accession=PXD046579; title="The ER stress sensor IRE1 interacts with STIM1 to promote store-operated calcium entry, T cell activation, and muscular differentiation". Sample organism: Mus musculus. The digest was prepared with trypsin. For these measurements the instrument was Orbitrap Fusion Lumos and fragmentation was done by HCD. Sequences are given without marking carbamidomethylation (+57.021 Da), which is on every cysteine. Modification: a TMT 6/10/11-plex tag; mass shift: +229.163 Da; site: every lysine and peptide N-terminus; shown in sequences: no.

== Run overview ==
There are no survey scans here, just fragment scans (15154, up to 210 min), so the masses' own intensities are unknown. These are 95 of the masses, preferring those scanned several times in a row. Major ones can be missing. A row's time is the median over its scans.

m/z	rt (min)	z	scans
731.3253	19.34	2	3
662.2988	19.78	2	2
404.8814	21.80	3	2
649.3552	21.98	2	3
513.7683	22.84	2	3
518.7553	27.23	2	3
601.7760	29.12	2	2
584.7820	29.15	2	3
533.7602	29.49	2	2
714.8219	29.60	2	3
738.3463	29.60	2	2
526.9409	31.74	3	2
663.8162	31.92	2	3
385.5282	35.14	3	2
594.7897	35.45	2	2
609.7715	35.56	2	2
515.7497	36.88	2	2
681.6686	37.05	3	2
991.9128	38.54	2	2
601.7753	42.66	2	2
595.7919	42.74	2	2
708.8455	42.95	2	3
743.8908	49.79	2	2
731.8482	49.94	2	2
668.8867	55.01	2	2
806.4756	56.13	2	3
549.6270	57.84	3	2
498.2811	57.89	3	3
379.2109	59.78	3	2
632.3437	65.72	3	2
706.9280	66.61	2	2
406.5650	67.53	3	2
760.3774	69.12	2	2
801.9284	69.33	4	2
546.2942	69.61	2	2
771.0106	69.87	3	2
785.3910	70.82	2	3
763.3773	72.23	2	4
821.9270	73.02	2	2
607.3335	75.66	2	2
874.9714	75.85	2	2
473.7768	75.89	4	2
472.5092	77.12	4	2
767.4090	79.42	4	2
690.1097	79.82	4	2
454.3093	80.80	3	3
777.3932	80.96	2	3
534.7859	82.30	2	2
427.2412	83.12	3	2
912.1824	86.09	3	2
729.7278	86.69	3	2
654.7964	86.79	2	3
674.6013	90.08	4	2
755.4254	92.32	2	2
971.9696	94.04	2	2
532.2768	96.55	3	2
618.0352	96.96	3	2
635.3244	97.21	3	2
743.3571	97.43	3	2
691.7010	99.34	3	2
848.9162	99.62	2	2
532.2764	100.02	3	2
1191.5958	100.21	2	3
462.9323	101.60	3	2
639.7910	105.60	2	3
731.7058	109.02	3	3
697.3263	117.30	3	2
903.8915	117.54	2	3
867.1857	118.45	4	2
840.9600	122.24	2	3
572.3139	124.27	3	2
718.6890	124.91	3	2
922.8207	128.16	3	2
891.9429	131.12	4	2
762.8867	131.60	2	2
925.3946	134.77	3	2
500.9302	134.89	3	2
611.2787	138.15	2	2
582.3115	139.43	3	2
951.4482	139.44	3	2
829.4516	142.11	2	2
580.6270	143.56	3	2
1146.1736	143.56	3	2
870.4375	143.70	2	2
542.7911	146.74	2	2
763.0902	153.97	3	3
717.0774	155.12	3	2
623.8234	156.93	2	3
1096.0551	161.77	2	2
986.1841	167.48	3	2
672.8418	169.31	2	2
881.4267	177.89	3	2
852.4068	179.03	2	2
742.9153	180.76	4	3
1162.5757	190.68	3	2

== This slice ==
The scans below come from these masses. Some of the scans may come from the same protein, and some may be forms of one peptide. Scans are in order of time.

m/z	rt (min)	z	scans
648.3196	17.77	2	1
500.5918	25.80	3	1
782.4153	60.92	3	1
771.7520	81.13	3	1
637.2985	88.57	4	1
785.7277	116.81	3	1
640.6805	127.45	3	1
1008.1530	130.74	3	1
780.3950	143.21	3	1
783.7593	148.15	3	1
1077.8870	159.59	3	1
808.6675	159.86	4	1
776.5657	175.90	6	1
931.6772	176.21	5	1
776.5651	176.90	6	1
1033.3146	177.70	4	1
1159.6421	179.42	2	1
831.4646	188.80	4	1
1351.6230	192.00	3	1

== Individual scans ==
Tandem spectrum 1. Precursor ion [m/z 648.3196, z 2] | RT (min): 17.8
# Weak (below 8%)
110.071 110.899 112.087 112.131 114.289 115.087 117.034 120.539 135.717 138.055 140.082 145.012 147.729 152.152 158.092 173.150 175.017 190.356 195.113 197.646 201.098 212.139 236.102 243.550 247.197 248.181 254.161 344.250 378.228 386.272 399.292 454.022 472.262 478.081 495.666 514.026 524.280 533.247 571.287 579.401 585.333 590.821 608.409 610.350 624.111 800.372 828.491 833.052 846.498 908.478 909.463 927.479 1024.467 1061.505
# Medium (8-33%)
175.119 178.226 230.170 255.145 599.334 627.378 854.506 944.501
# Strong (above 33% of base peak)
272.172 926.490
Annotated peaks: {"175.12": "y1+ +R", "272.17": "y2+ +P", "571.29": "y5+ +PSD", "386.27": "b1+ +R", "1024.47": "b7+", "158.09": "y1-NH3+", "254.16": "y2-H2O+", "255.15": "y2-NH3+", "627.38": "b4-H3PO4+", "926.49": "b7-H3PO4+", "599.33": "precursor-H3PO4++", "112.09": "immonium R-NH3", "230.17": "intact tag"}
Rank 1: RTGT[+79.9663]PSDPR
Conf.: 70%
Alternatives: RT[+79.9663]GTPSDPR (prob. 25%)
From: Catenin delta-1 (Ctnnd1, P30999)

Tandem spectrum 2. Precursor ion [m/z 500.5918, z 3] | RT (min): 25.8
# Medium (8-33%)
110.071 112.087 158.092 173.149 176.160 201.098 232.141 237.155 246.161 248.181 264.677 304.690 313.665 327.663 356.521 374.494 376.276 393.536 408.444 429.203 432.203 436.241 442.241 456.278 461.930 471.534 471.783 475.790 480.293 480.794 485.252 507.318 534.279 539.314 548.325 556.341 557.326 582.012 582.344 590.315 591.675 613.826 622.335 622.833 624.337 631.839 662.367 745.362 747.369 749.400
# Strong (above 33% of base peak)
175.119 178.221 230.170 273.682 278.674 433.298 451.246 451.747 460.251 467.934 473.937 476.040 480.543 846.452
Annotated peaks: {"376.28": "y1+ +K", "433.30": "y2+ +G", "548.33": "y3+ +D", "662.37": "y4+ +N", "749.40": "y5+ +S", "846.45": "y6+ +P", "237.16": "b2++ +SR", "327.66": "b3++ +T[+79.9663]", "456.28": "b2-NH3+", "556.34": "b3-H3PO4+", "278.67": "b3-H3PO4++", "485.25": "b7-H3PO4++", "467.93": "precursor-H3PO4+++", "112.09": "immonium R-NH3", "230.17": "intact tag"}
Rank 1: SRT[+79.9663]PSNDGK
Conf.: 98%
From: Mediator of RNA polymerase II transcription subunit 1 (Med1, Q925J9)

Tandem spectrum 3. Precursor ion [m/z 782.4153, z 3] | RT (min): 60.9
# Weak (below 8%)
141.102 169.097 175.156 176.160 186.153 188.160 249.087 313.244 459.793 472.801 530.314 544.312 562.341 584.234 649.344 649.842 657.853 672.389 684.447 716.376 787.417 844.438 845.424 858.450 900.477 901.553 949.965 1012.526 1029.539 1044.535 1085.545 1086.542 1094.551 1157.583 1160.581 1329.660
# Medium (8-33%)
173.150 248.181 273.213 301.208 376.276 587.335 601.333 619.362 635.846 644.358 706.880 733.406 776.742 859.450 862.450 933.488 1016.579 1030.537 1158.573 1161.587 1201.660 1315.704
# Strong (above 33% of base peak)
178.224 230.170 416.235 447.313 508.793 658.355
Annotated peaks: {"376.28": "y1+ +K", "447.31": "y2+ +A", "562.34": "y3+ +D", "619.36": "y4+ +G", "733.41": "y5+ +N", "862.45": "y6+ +E", "933.49": "y7+ +A", "1030.54": "y8+ +P", "1329.66": "y11+ +ANN", "301.21": "b1+ +A", "416.24": "b2+ +D", "901.55": "b5+ +AGK", "1016.58": "b6+ +D", "508.79": "b6++", "544.31": "b7++ +A", "1201.66": "b8+ +N", "601.33": "b8++", "1315.70": "b9+ +N", "658.36": "b9++", "706.88": "b10++ +P", "949.97": "b15++", "716.38": "y5-NH3+", "844.44": "y6-H2O+", "845.42": "y6-NH3+", "1012.53": "y8-H2O+", "649.34": "b9-H2O++", "649.84": "b9-NH3++", "273.21": "a1+", "776.74": "precursor-NH3+++", "141.10": "internal PA-CO", "169.10": "internal PA", "530.31": "internal GKD", "584.23": "internal PAENGD", "230.17": "intact tag"}
Rank 1: ADAGKDANNPAENGDAK
Conf.: 99%
From: Non-histone chromosomal protein HMG-17 (Hmgn2, P09602)

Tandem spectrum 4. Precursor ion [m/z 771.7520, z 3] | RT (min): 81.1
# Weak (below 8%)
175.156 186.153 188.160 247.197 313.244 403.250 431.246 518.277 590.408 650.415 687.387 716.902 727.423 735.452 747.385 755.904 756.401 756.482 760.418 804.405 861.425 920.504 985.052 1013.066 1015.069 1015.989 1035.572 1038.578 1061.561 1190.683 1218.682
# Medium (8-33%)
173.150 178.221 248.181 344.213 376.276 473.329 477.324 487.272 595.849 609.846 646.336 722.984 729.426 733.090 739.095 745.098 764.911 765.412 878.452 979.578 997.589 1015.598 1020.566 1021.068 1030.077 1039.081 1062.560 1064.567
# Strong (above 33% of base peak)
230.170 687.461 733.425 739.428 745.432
Annotated peaks: {"376.28": "y1+ +K", "477.32": "y2+ +T", "590.41": "y3+ +I", "687.46": "y4+ +P", "344.21": "b1+ +N", "431.25": "b2+ +S", "518.28": "b3+ +S", "646.34": "b4+ +Q", "747.39": "b5+ +T", "804.41": "b6+ +G", "861.43": "b7+ +G", "1218.68": "b8+ +K", "609.85": "b8++", "756.48": "y5-H3PO4+", "997.59": "y8-H3PO4+", "764.91": "b12-H3PO4++", "920.50": "b15-H3PO4++", "403.25": "a2+", "1190.68": "a8+", "739.10": "precursor-H3PO4+++", "230.17": "intact tag", "765.41": "b12-H3PO4++ M+1"}
Rank 1: NSSQTGGKPGSS[+79.9663]PITK
Conf.: 90%
Alternatives: NSSQTGGKPGS[+79.9663]SPITK (prob. 5%)
From: Mediator of RNA polymerase II transcription subunit 1 (Med1, Q925J9)

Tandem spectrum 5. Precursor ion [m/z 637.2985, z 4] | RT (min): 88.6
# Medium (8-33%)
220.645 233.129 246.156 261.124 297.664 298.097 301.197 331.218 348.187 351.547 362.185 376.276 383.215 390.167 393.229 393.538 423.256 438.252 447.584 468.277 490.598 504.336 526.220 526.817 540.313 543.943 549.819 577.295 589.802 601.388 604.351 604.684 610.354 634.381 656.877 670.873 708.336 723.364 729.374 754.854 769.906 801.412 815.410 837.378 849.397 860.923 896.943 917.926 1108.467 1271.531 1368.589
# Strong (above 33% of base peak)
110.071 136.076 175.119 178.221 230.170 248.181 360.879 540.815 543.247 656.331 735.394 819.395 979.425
Annotated peaks: {"175.12": "y1+ +R", "246.16": "y2+ +A", "383.22": "y3+ +H", "543.25": "y4+ +C", "656.33": "y5+ +I", "819.40": "y6+ +Y", "979.43": "y7+ +C", "1108.47": "y8+ +E", "1271.53": "y9+ +Y", "1368.59": "y10+ +P", "331.22": "b1+ +T", "468.28": "b2+ +H", "589.80": "b6++", "393.54": "b6+++", "526.22": "y4-NH3+", "297.66": "b4-H3PO4++", "723.36": "b5-H3PO4+", "362.19": "b5-H3PO4++", "540.82": "b6-H3PO4++", "670.87": "b8-H3PO4++", "735.39": "b9-H3PO4++", "815.41": "b10-H3PO4++", "896.94": "b11-H3PO4++", "849.40": "precursor+++", "233.13": "internal PY-CO", "261.12": "internal PY", "298.10": "internal CH", "390.17": "internal PYE", "110.07": "immonium H", "136.08": "immonium Y", "230.17": "intact tag"}
Rank 1: THS[+79.9663]GEKPYECYICHAR
Conf.: 99%
From: Transcriptional repressor CTCF (Ctcf, Q61164)

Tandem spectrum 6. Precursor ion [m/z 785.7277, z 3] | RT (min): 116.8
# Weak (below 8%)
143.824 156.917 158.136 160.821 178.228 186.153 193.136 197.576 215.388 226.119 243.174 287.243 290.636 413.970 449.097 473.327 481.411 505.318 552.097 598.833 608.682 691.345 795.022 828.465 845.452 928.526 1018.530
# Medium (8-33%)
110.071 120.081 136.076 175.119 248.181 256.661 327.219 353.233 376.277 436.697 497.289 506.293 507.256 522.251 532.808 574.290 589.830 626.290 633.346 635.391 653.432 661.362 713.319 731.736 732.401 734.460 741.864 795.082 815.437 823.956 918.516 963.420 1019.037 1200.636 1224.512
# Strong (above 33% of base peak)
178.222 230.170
Annotated peaks: {"175.12": "y1+ +R", "661.36": "y6+", "732.40": "y7+ +A", "243.17": "b2++ +VR", "815.44": "y8-CH4SO+", "928.53": "y9-CH4SO+", "1200.64": "y12-CH4SO+", "653.43": "b4-H3PO4+", "327.22": "b4-H3PO4++", "497.29": "b7-H3PO4++", "532.81": "b8-H3PO4++", "589.83": "b9-H3PO4++", "633.35": "b10-H3PO4++", "230.17": "intact tag"}
Rank 1: VRVS[+79.9663]PQDANSLM[+15.9949]ANGTLTR
Conf.: 99%
From: Catenin delta-1 (Ctnnd1, P30999)

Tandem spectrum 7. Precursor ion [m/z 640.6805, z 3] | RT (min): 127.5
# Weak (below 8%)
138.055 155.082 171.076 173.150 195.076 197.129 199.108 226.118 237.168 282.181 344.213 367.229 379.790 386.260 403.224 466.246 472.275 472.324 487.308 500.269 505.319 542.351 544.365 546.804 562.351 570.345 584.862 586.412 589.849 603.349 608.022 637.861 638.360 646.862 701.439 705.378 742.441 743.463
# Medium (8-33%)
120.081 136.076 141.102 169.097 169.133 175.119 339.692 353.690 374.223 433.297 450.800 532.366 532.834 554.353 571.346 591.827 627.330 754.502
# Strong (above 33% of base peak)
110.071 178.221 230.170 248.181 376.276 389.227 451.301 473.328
Annotated peaks: {"376.28": "y1+ +K", "473.33": "y2+ +P", "237.17": "y2++", "586.41": "y3+ +I", "754.50": "y5+ +PA", "374.22": "b2+ +GS", "589.85": "y10-NH3++", "627.33": "b5-H3PO4+", "608.02": "precursor-H3PO4+++", "282.18": "internal PAI", "230.17": "intact tag"}
Rank 1: GSPSS[+79.9663]PVGSTPAIPK
Conf.: 65%
Alternatives: GSPS[+79.9663]SPVGSTPAIPK (prob. 15%); GSPSSPVGST[+79.9663]PAIPK (prob. 5%)
From: Zinc finger protein 532 (Znf532, Q6NXK2)

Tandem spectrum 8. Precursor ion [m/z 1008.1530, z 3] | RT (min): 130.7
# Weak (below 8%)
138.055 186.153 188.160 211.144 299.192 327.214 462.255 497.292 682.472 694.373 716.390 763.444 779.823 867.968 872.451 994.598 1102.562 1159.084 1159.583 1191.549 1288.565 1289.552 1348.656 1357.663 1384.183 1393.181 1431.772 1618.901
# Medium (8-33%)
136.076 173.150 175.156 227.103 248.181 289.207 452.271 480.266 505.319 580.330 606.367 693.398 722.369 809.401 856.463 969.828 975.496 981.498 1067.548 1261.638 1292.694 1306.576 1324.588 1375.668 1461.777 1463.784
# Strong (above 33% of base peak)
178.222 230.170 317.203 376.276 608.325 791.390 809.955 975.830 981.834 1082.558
Annotated peaks: {"376.28": "y1+ +K", "505.32": "y2+ +E", "606.37": "y3+ +T", "693.40": "y4+ +S", "856.46": "y5+ +Y", "1082.56": "y7+ +PE", "1292.69": "y9+ +PL", "1618.90": "y12+ +GIR", "809.96": "y12++", "1067.55": "y17++", "317.20": "b1+ +S", "480.27": "b2+ +Y", "608.33": "b3+ +Q", "722.37": "b4+ +N", "1431.77": "y10-NH3+", "716.39": "y10-NH3++", "1159.08": "y19-H3PO4++", "462.26": "b2-H2O+", "791.39": "b5-H3PO4+", "1191.55": "b9-H3PO4+", "1306.58": "b10-H3PO4+", "289.21": "a1+", "452.27": "a2+", "580.33": "a3+", "694.37": "a4+", "211.14": "internal PL", "227.10": "internal PE", "327.21": "internal GIR", "136.08": "immonium Y", "230.17": "intact tag", "1159.58": "y19-H3PO4++ M+1"}
Rank 1: SYQNS[+79.9663]PSSEDGIRPLPEYSTEK
Conf.: 75%
Alternatives: SYQNSPS[+79.9663]SEDGIRPLPEYSTEK (prob. 20%)
From: Mediator of RNA polymerase II transcription subunit 1 (Med1, Q925J9)

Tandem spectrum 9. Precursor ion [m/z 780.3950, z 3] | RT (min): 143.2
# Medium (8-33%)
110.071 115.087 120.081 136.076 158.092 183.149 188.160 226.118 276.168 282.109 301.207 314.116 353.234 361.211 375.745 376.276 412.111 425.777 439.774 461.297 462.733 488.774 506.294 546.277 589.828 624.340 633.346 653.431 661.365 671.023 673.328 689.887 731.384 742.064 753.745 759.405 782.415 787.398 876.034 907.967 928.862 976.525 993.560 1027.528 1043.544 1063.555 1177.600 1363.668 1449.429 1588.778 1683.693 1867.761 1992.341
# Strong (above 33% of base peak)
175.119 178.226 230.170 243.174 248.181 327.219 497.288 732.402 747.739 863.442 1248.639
Relative to scan 6, this peptide measures about 16.00 Da lighter. The peaks in common include that scan's b2++, y1+, y6+ and y7+.
Annotated peaks: {"175.12": "y1+ +R", "276.17": "y2+ +T", "661.37": "y6+", "732.40": "y7+ +A", "863.44": "y8+ +M", "1063.56": "y10+ +SL", "1177.60": "y11+ +N", "1248.64": "y12+ +A", "1588.78": "y15+ +PQD", "243.17": "b2++ +VR", "976.53": "b6+", "546.28": "b7++ +D", "1363.67": "b10+ +ANS", "158.09": "y1-NH3+", "653.43": "b4-H3PO4+", "327.22": "b4-H3PO4++", "375.75": "b5-H3PO4++", "439.77": "b6-H3PO4++", "497.29": "b7-H3PO4++", "589.83": "b9-H3PO4++", "633.35": "b10-H3PO4++", "673.33": "b10-H2O++", "689.89": "b11-H3PO4++", "747.74": "precursor-H3PO4+++", "226.12": "internal PQ", "230.17": "intact tag"}
Rank 1: VRVS[+79.9663]PQDANSLMANGTLTR
Conf.: 99%
From: Catenin delta-1 (Ctnnd1, P30999)

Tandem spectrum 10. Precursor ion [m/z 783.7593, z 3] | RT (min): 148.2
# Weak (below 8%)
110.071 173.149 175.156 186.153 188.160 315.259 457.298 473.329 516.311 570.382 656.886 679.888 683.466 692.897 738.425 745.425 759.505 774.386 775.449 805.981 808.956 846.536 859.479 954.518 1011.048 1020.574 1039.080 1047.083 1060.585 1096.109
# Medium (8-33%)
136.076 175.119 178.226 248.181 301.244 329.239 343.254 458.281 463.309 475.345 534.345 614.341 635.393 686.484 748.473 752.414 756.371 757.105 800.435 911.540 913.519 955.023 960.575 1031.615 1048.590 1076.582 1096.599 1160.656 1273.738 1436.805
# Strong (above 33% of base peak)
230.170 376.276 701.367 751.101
Annotated peaks: {"376.28": "y1+ +K", "463.31": "y2+ +S", "534.35": "y3+ +A", "635.39": "y4+ +T", "748.47": "y5+ +L", "911.54": "y6+ +Y", "805.98": "y10++", "343.25": "b1+ +I", "457.30": "b2+ +N", "955.02": "y13-H3PO4++", "756.37": "b5-H3PO4+", "614.34": "b7-H3PO4++", "752.41": "b9-H3PO4++", "808.96": "b10-H3PO4++", "859.48": "b11-H3PO4++", "315.26": "a1+", "751.10": "precursor-H3PO4+++", "136.08": "immonium Y", "230.17": "intact tag"}
Rank 1: INS[+79.9663]DDKNLYLTASK
Conf.: 99%
From: Ras-related protein Rab-34 (Rab34, Q64008)
Looks chimeric with: VEAGDVIYIEANSGAVKR (3+), giving y1+ 175.12, b2+ 458.28, b5+ 701.37, y5+ 759.51, b6+ 800.44, y6+ 846.54, b7+ 913.52, y7+ 960.58, y8+ 1031.62, b8+ 1076.58, y9+ 1160.66, y10+ 1273.74, y11+ 1436.81

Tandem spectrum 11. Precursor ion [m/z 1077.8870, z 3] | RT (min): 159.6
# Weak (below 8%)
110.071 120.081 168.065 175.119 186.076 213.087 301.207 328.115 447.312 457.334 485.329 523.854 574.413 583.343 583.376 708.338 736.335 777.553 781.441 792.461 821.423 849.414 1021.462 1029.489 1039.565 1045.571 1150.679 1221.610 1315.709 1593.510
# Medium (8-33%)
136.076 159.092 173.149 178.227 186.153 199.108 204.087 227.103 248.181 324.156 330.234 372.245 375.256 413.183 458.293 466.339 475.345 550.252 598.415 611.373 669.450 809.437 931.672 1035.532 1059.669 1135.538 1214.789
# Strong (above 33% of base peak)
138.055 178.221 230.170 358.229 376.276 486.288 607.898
Annotated peaks: {"376.28": "y1+ +K", "475.35": "y2+ +V", "574.41": "y3+ +V", "931.67": "y4+ +K", "466.34": "y4++", "523.85": "y5++ +D", "1214.79": "y7+ +PA", "607.90": "y7++", "358.23": "b1+ +Q", "486.29": "b2+ +Q", "583.34": "b3+ +P", "809.44": "b5+ +PE", "1035.53": "b7+ +PE", "1221.61": "b8+ +W", "457.33": "y2-H2O+", "330.23": "a1+", "458.29": "a2+", "781.44": "a5+", "324.16": "internal PPE", "413.18": "internal PEW", "550.25": "internal PPEPE", "736.34": "internal PPEPEW", "159.09": "immonium W", "230.17": "intact tag"}
Rank 1: QQPPEPEWIGDGEGTS[+79.9663]PADKVVK
Conf.: 90%
Alternatives: QQPPEPEWIGDGEGT[+79.9663]SPADKVVK (prob. 10%)
From: ATP-binding cassette sub-family F member 1 (Abcf1, Q6P542)

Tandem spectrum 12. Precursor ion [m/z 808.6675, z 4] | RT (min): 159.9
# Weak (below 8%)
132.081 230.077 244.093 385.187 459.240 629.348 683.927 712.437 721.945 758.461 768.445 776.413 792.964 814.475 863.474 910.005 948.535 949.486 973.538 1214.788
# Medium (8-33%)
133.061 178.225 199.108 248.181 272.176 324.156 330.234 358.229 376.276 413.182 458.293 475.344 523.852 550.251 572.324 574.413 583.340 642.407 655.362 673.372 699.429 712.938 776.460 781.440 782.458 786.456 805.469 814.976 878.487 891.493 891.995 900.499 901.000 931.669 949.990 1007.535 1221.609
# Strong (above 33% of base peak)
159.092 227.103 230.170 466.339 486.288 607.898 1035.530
The same neutral mass as scan 11, at another charge and at about the same time. Recurring here: that scan's y1+, y2+, y3+, y4+, y4++, y5++, y7+ and y7++.
Annotated peaks: {"376.28": "y1+ +K", "475.34": "y2+ +V", "574.41": "y3+ +V", "931.67": "y4+ +K", "466.34": "y4++", "523.85": "y5++ +D", "1214.79": "y7+ +PA", "607.90": "y7++", "949.49": "y14++", "358.23": "b1+ +Q", "486.29": "b2+ +Q", "583.34": "b3+ +P", "1035.53": "b7+", "1221.61": "b8+ +W", "642.41": "y8-H3PO4++", "814.48": "y12-H3PO4++", "900.50": "y14-H3PO4++", "330.23": "a1+", "458.29": "a2+", "1007.54": "a7+", "199.11": "internal PE-CO", "227.10": "internal PE", "230.08": "internal GDG", "244.09": "internal GEG", "324.16": "internal PPE", "413.18": "internal PEW", "550.25": "internal PPEPE", "159.09": "immonium W", "230.17": "intact tag", "901.00": "y14-H3PO4++ M+1", "949.99": "y14++ M+1"}
Rank 1: QQPPEPEWIGDGEGTS[+79.9663]PADKVVK
Conf.: 98%
From: ATP-binding cassette sub-family F member 1 (Abcf1, Q6P542)

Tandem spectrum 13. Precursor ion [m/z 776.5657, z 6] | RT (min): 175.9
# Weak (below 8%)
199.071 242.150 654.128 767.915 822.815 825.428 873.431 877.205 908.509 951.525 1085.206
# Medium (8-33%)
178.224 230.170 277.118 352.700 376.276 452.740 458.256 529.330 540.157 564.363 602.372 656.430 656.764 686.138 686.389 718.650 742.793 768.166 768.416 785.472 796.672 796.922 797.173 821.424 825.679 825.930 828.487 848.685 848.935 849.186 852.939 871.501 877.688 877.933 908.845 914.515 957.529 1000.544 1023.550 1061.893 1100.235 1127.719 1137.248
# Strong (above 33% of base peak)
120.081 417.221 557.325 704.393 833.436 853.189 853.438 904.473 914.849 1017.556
Annotated peaks: {"376.28": "y1+ +K", "602.37": "y3+ +PE", "1127.72": "y6+ +PAK", "564.36": "y6++", "656.43": "y11+++", "785.47": "y14+++ +EEE", "828.49": "y15+++ +E", "871.50": "y16+++ +E", "914.52": "y17+++ +E", "957.53": "y18+++ +E", "1000.54": "y19+++ +E", "458.26": "b3+ +GGN", "557.33": "b4+ +V", "704.39": "b5+ +F", "833.44": "b6+ +E", "904.47": "b7+ +A", "1017.56": "b8+ +L", "686.39": "b5-H2O+", "529.33": "a4+", "242.15": "internal IQ", "277.12": "internal FE", "120.08": "immonium F", "230.17": "intact tag", "656.76": "y11+++ M+1", "914.85": "y17+++ M+1"}
Rank 1: GGNVFEALIQDDS[+79.9663]EEEEEEEENRVLKPAKPEK
Conf.: 99%
From: ATP-binding cassette sub-family F member 1 (Abcf1, Q6P542)

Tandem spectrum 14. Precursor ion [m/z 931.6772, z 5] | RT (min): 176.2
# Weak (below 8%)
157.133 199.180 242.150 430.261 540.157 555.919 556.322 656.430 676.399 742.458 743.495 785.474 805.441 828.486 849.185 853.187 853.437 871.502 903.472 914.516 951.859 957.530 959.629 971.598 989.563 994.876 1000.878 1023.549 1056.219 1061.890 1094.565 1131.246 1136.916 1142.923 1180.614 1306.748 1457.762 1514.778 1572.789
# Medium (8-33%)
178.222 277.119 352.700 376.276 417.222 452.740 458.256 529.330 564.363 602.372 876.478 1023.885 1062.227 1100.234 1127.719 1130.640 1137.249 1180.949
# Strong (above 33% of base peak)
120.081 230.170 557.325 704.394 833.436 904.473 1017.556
The same neutral mass as scan 13, in a different charge state and at about the same time. The peaks in common include that scan's y6+, y6++, y11+++, y14+++, y15+++, y16+++, y17+++ and y18+++.
Annotated peaks: {"376.28": "y1+ +K", "602.37": "y3+ +PE", "959.63": "y4+ +K", "1127.72": "y6+ +PA", "564.36": "y6++", "656.43": "y11+++", "742.46": "y13+++ +EE", "785.47": "y14+++ +E", "828.49": "y15+++ +E", "1306.75": "y16++ +E", "871.50": "y16+++", "914.52": "y17+++ +E", "957.53": "y18+++ +E", "1056.22": "y20+++ +S[+79.9663]E", "458.26": "b3+ +GGN", "557.33": "b4+ +V", "704.39": "b5+ +F", "833.44": "b6+ +E", "904.47": "b7+ +A", "1017.56": "b8+ +L", "1130.64": "b9+ +I", "430.26": "a3+", "529.33": "a4+", "676.40": "a5+", "805.44": "a6+", "876.48": "a7+", "989.56": "a8+", "242.15": "internal IQ", "277.12": "internal FE", "120.08": "immonium F", "230.17": "intact tag"}
Rank 1: GGNVFEALIQDDS[+79.9663]EEEEEEEENRVLKPAKPEK
Conf.: 99%
From: ATP-binding cassette sub-family F member 1 (Abcf1, Q6P542)

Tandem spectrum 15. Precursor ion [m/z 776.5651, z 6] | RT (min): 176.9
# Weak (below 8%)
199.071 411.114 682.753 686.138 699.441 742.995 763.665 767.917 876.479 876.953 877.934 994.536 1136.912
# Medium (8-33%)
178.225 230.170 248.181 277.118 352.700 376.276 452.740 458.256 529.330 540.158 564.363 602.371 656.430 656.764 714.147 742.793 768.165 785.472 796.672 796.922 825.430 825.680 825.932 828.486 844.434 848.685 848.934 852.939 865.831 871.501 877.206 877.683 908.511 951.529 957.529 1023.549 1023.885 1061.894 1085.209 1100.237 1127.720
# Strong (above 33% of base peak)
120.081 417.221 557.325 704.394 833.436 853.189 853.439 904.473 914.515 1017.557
The same neutral mass as scan 14, at another charge. Shared peaks include that scan's y6+, y6++, y11+++, y14+++, y15+++, y16+++, y17+++ and y18+++.
Annotated peaks: {"376.28": "y1+ +K", "602.37": "y3+ +PE", "1127.72": "y6+ +PAK", "564.36": "y6++", "743.00": "y7++ +K", "656.43": "y11+++", "699.44": "y12+++ +E", "785.47": "y14+++ +EE", "828.49": "y15+++ +E", "871.50": "y16+++ +E", "914.52": "y17+++ +E", "957.53": "y18+++ +E", "458.26": "b3+ +GGN", "557.33": "b4+ +V", "704.39": "b5+ +F", "833.44": "b6+ +E", "904.47": "b7+ +A", "1017.56": "b8+ +L", "529.33": "a4+", "876.48": "a7+", "277.12": "internal FE", "120.08": "immonium F", "230.17": "intact tag", "656.76": "y11+++ M+1"}
Rank 1: GGNVFEALIQDDS[+79.9663]EEEEEEEENRVLKPAKPEK
Conf.: 99%
From: ATP-binding cassette sub-family F member 1 (Abcf1, Q6P542)

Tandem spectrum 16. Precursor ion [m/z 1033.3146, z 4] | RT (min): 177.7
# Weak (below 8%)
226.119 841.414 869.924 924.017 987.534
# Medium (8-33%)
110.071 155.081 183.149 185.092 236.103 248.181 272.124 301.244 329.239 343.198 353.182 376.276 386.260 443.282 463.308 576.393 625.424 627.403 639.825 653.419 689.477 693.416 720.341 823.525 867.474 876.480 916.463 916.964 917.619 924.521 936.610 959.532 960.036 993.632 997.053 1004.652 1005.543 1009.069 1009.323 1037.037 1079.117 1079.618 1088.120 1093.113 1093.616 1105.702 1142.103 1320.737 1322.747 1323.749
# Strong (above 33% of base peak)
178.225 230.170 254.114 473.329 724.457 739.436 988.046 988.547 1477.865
Annotated peaks: {"376.28": "y1+ +K", "473.33": "y2+ +P", "917.62": "y4+ +SK", "1004.65": "y5+ +S", "1105.70": "y6+ +T", "1477.87": "y10+", "739.44": "y10++", "924.52": "y14++", "329.24": "b1+ +V", "386.26": "b2+ +G", "443.28": "b3+ +G", "653.42": "b5+ +PL", "724.46": "b6+ +A", "823.53": "b7+ +V", "936.61": "b8+ +L", "993.63": "b9+ +G", "916.46": "b16++", "1037.04": "b19++ +LAG", "1142.10": "b21++ +PL", "867.47": "b16-H3PO4++", "924.02": "b17-H3PO4++", "959.53": "b18-H3PO4++", "988.05": "b19-H3PO4++", "1093.11": "b21-H3PO4++", "301.24": "a1+", "625.42": "a5+", "155.08": "internal GP", "185.09": "internal PS", "226.12": "internal AGP", "254.11": "internal PSS-H2O", "272.12": "internal PSS", "230.17": "intact tag", "916.96": "b16++ M+1", "960.04": "b18-H3PO4++ M+1", "988.55": "b19-H3PO4++ M+1"}
Rank 1: VGGPLAVLGPS[+79.9663]RSSEDLAGPLPSSVPSSTTSSKPK
Conf.: 35%
Alternatives: VGGPLAVLGPSRSS[+79.9663]EDLAGPLPSSVPSSTTSSKPK (prob. 30%); VGGPLAVLGPSRS[+79.9663]SEDLAGPLPSSVPSSTTSSKPK (prob. 30%)
From: SH2B adapter protein 1 (Sh2b1, Q91ZM2)

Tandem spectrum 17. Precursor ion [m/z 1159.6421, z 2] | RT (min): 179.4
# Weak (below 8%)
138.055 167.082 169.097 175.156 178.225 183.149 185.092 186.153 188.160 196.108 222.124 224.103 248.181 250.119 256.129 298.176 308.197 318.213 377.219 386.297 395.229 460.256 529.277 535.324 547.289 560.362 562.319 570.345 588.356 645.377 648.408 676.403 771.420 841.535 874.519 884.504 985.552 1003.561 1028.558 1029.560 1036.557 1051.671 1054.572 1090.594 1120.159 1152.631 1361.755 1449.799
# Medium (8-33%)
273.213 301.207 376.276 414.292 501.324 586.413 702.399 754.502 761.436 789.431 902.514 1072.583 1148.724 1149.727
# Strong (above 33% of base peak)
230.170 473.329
Annotated peaks: {"376.28": "y1+ +K", "473.33": "y2+ +P", "586.41": "y3+ +L", "754.50": "y5+ +PA", "841.54": "y6+ +S", "1051.67": "y8+ +PL", "1148.72": "y9+ +P", "301.21": "b1+ +A", "414.29": "b2+ +L", "501.32": "b3+ +S", "588.36": "b4+ +S", "645.38": "b5+ +G", "702.40": "b6+ +G", "789.43": "b7+ +S", "902.51": "b8+ +I", "1003.56": "b9+ +T", "570.35": "b4-H2O+", "771.42": "b7-H2O+", "884.50": "b8-H2O+", "985.55": "b9-H2O+", "1072.58": "b10-H3PO4+", "273.21": "a1+", "386.30": "a2+", "560.36": "a4+", "761.44": "a7+", "874.52": "a8+", "167.08": "internal SP-H2O", "169.10": "internal PA", "185.09": "internal SP", "256.13": "internal SPA", "298.18": "internal PLS", "308.20": "internal PPL", "395.23": "internal PPLS", "230.17": "intact tag", "1149.73": "y9+ M+1"}
Rank 1: ALSSGGSITS[+79.9663]PPLSPALPK
Conf.: 99%
From: GRB10-interacting GYF protein 2 (Gigyf2, Q6Y7W8)

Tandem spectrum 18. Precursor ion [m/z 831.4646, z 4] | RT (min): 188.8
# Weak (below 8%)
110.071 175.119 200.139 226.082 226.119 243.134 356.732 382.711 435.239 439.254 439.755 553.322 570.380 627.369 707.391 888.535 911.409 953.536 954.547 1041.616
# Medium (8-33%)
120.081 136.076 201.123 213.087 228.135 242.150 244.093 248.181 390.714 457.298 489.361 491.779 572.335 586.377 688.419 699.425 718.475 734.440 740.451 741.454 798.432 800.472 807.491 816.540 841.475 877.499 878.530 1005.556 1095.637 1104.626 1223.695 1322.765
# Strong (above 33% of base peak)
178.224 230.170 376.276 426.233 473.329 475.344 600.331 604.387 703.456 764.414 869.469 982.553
Annotated peaks: {"376.28": "y1+ +K", "475.34": "y2+ +V", "604.39": "y3+ +E", "703.46": "y4+ +V", "816.54": "y5+ +I", "600.33": "b3+ +QNQ", "798.43": "b5+ +PT", "869.47": "b6+ +A", "982.55": "b7+ +I", "1095.64": "b8+ +I", "1223.70": "b9+ +Q", "1322.77": "b10+ +V", "586.38": "y3-H2O+", "572.34": "a3+", "841.48": "a6+", "200.14": "internal QV-CO", "226.12": "internal QP", "228.14": "internal QV", "242.15": "internal IQ", "243.13": "internal IE", "244.09": "internal DQ", "230.17": "intact tag"}
Rank 1: QNQPTAIIQVEDQNTGAIENIIVEVK
Conf.: 90%
From: Transcriptional repressor CTCF (Ctcf, Q61164)

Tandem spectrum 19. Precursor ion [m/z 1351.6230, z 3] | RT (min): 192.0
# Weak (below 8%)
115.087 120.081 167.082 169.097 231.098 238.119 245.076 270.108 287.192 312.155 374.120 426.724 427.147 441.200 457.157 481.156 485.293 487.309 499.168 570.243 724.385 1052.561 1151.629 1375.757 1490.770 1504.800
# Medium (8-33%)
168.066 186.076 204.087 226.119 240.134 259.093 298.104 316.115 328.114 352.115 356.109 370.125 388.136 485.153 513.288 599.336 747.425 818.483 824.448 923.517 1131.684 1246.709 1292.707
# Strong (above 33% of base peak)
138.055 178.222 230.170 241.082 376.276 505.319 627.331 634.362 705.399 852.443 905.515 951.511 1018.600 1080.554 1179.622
Annotated peaks: {"376.28": "y1+ +K", "505.32": "y2+ +E", "634.36": "y3+ +E", "705.40": "y4+ +A", "818.48": "y5+ +L", "905.52": "y6+ +S", "1018.60": "y7+ +L", "1131.68": "y8+ +I", "1246.71": "y9+ +D", "1375.76": "y10+ +E", "1504.80": "y11+ +E", "287.19": "b1+ +G", "513.29": "b3+ +PE", "627.33": "b4+ +N", "724.39": "b5+ +P", "852.44": "b6+ +Q", "951.51": "b7+ +V", "1080.55": "b8+ +E", "1179.62": "b9+ +V", "1292.71": "b10+ +L", "487.31": "y2-H2O+", "1490.77": "b12-H3PO4+", "485.29": "a3+", "599.34": "a4+", "824.45": "a6+", "923.52": "a7+", "1052.56": "a8+", "1151.63": "a9+", "226.12": "internal PQ", "231.10": "internal EE-CO", "241.08": "internal EE-H2O", "245.08": "internal ED", "259.09": "internal EE", "298.10": "internal EEG-H2O", "316.12": "internal EEG", "356.11": "internal EED-H2O", "370.13": "internal EEE-H2O", "374.12": "internal EED", "388.14": "internal EEE", "230.17": "intact tag"}
Rank 1: GPENPQVEVLS[+79.9663]EEEGEEEEEEEDILSLAEEK
Conf.: 99%
From: Ubiquitin carboxyl-terminal hydrolase 34 (Usp34, Q6ZQ93)

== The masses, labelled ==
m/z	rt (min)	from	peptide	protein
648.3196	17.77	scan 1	RTGT[+79.9663]PSDPR (site uncertain)	Ctnnd1
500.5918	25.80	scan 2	SRT[+79.9663]PSNDGK	Med1
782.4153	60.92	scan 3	ADAGKDANNPAENGDAK	Hmgn2
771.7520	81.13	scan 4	NSSQTGGKPGSS[+79.9663]PITK (site uncertain)	Med1
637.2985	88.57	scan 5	THS[+79.9663]GEKPYECYICHAR	Ctcf
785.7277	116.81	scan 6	VRVS[+79.9663]PQDANSLM[+15.9949]ANGTLTR	Ctnnd1
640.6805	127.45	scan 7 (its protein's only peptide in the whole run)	GSPSS[+79.9663]PVGSTPAIPK (site uncertain)	Znf532 (rests on one peptide)
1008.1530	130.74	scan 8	SYQNS[+79.9663]PSSEDGIRPLPEYSTEK (site uncertain)	Med1
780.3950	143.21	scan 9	VRVS[+79.9663]PQDANSLMANGTLTR	Ctnnd1
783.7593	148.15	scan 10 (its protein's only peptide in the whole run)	INS[+79.9663]DDKNLYLTASK	Rab34 (rests on one peptide)
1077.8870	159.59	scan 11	QQPPEPEWIGDGEGTS[+79.9663]PADKVVK (site uncertain)	Abcf1
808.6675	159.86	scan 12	QQPPEPEWIGDGEGTS[+79.9663]PADKVVK	Abcf1
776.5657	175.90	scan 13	GGNVFEALIQDDS[+79.9663]EEEEEEEENRVLKPAKPEK	Abcf1
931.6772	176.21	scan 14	GGNVFEALIQDDS[+79.9663]EEEEEEEENRVLKPAKPEK	Abcf1
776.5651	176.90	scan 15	GGNVFEALIQDDS[+79.9663]EEEEEEEENRVLKPAKPEK	Abcf1
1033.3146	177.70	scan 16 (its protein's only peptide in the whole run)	VGGPLAVLGPS[+79.9663]RSSEDLAGPLPSSVPSSTTSSKPK (site uncertain)	Sh2b1 (rests on one peptide)
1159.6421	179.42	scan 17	ALSSGGSITS[+79.9663]PPLSPALPK	Gigyf2
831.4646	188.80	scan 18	QNQPTAIIQVEDQNTGAIENIIVEVK	Ctcf
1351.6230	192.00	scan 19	GPENPQVEVLS[+79.9663]EEEGEEEEEEEDILSLAEEK	Usp34

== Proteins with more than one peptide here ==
- Scans 1, 6 and 9: 2 peptides of Catenin delta-1 (Ctnnd1, P30999). These scans cover residues 44-62 and 307-315 of its 938 residues.
- Scans 2, 4 and 8: 3 peptides of Mediator of RNA polymerase II transcription subunit 1 (Med1, Q925J9). These scans cover residues 996-1004, 1147-1162 and 1477-1498 of its 1575 residues.
- Scans 5 and 18: 2 peptides of Transcriptional repressor CTCF (Ctcf, Q61164). These scans cover residues 400-415 and 673-698 of its 736 residues.
- Scans 11, 12, 13, 14 and 15: 2 peptides of ATP-binding cassette sub-family F member 1 (Abcf1, Q6P542). These scans cover residues 7-29 and 126-157 of its 837 residues.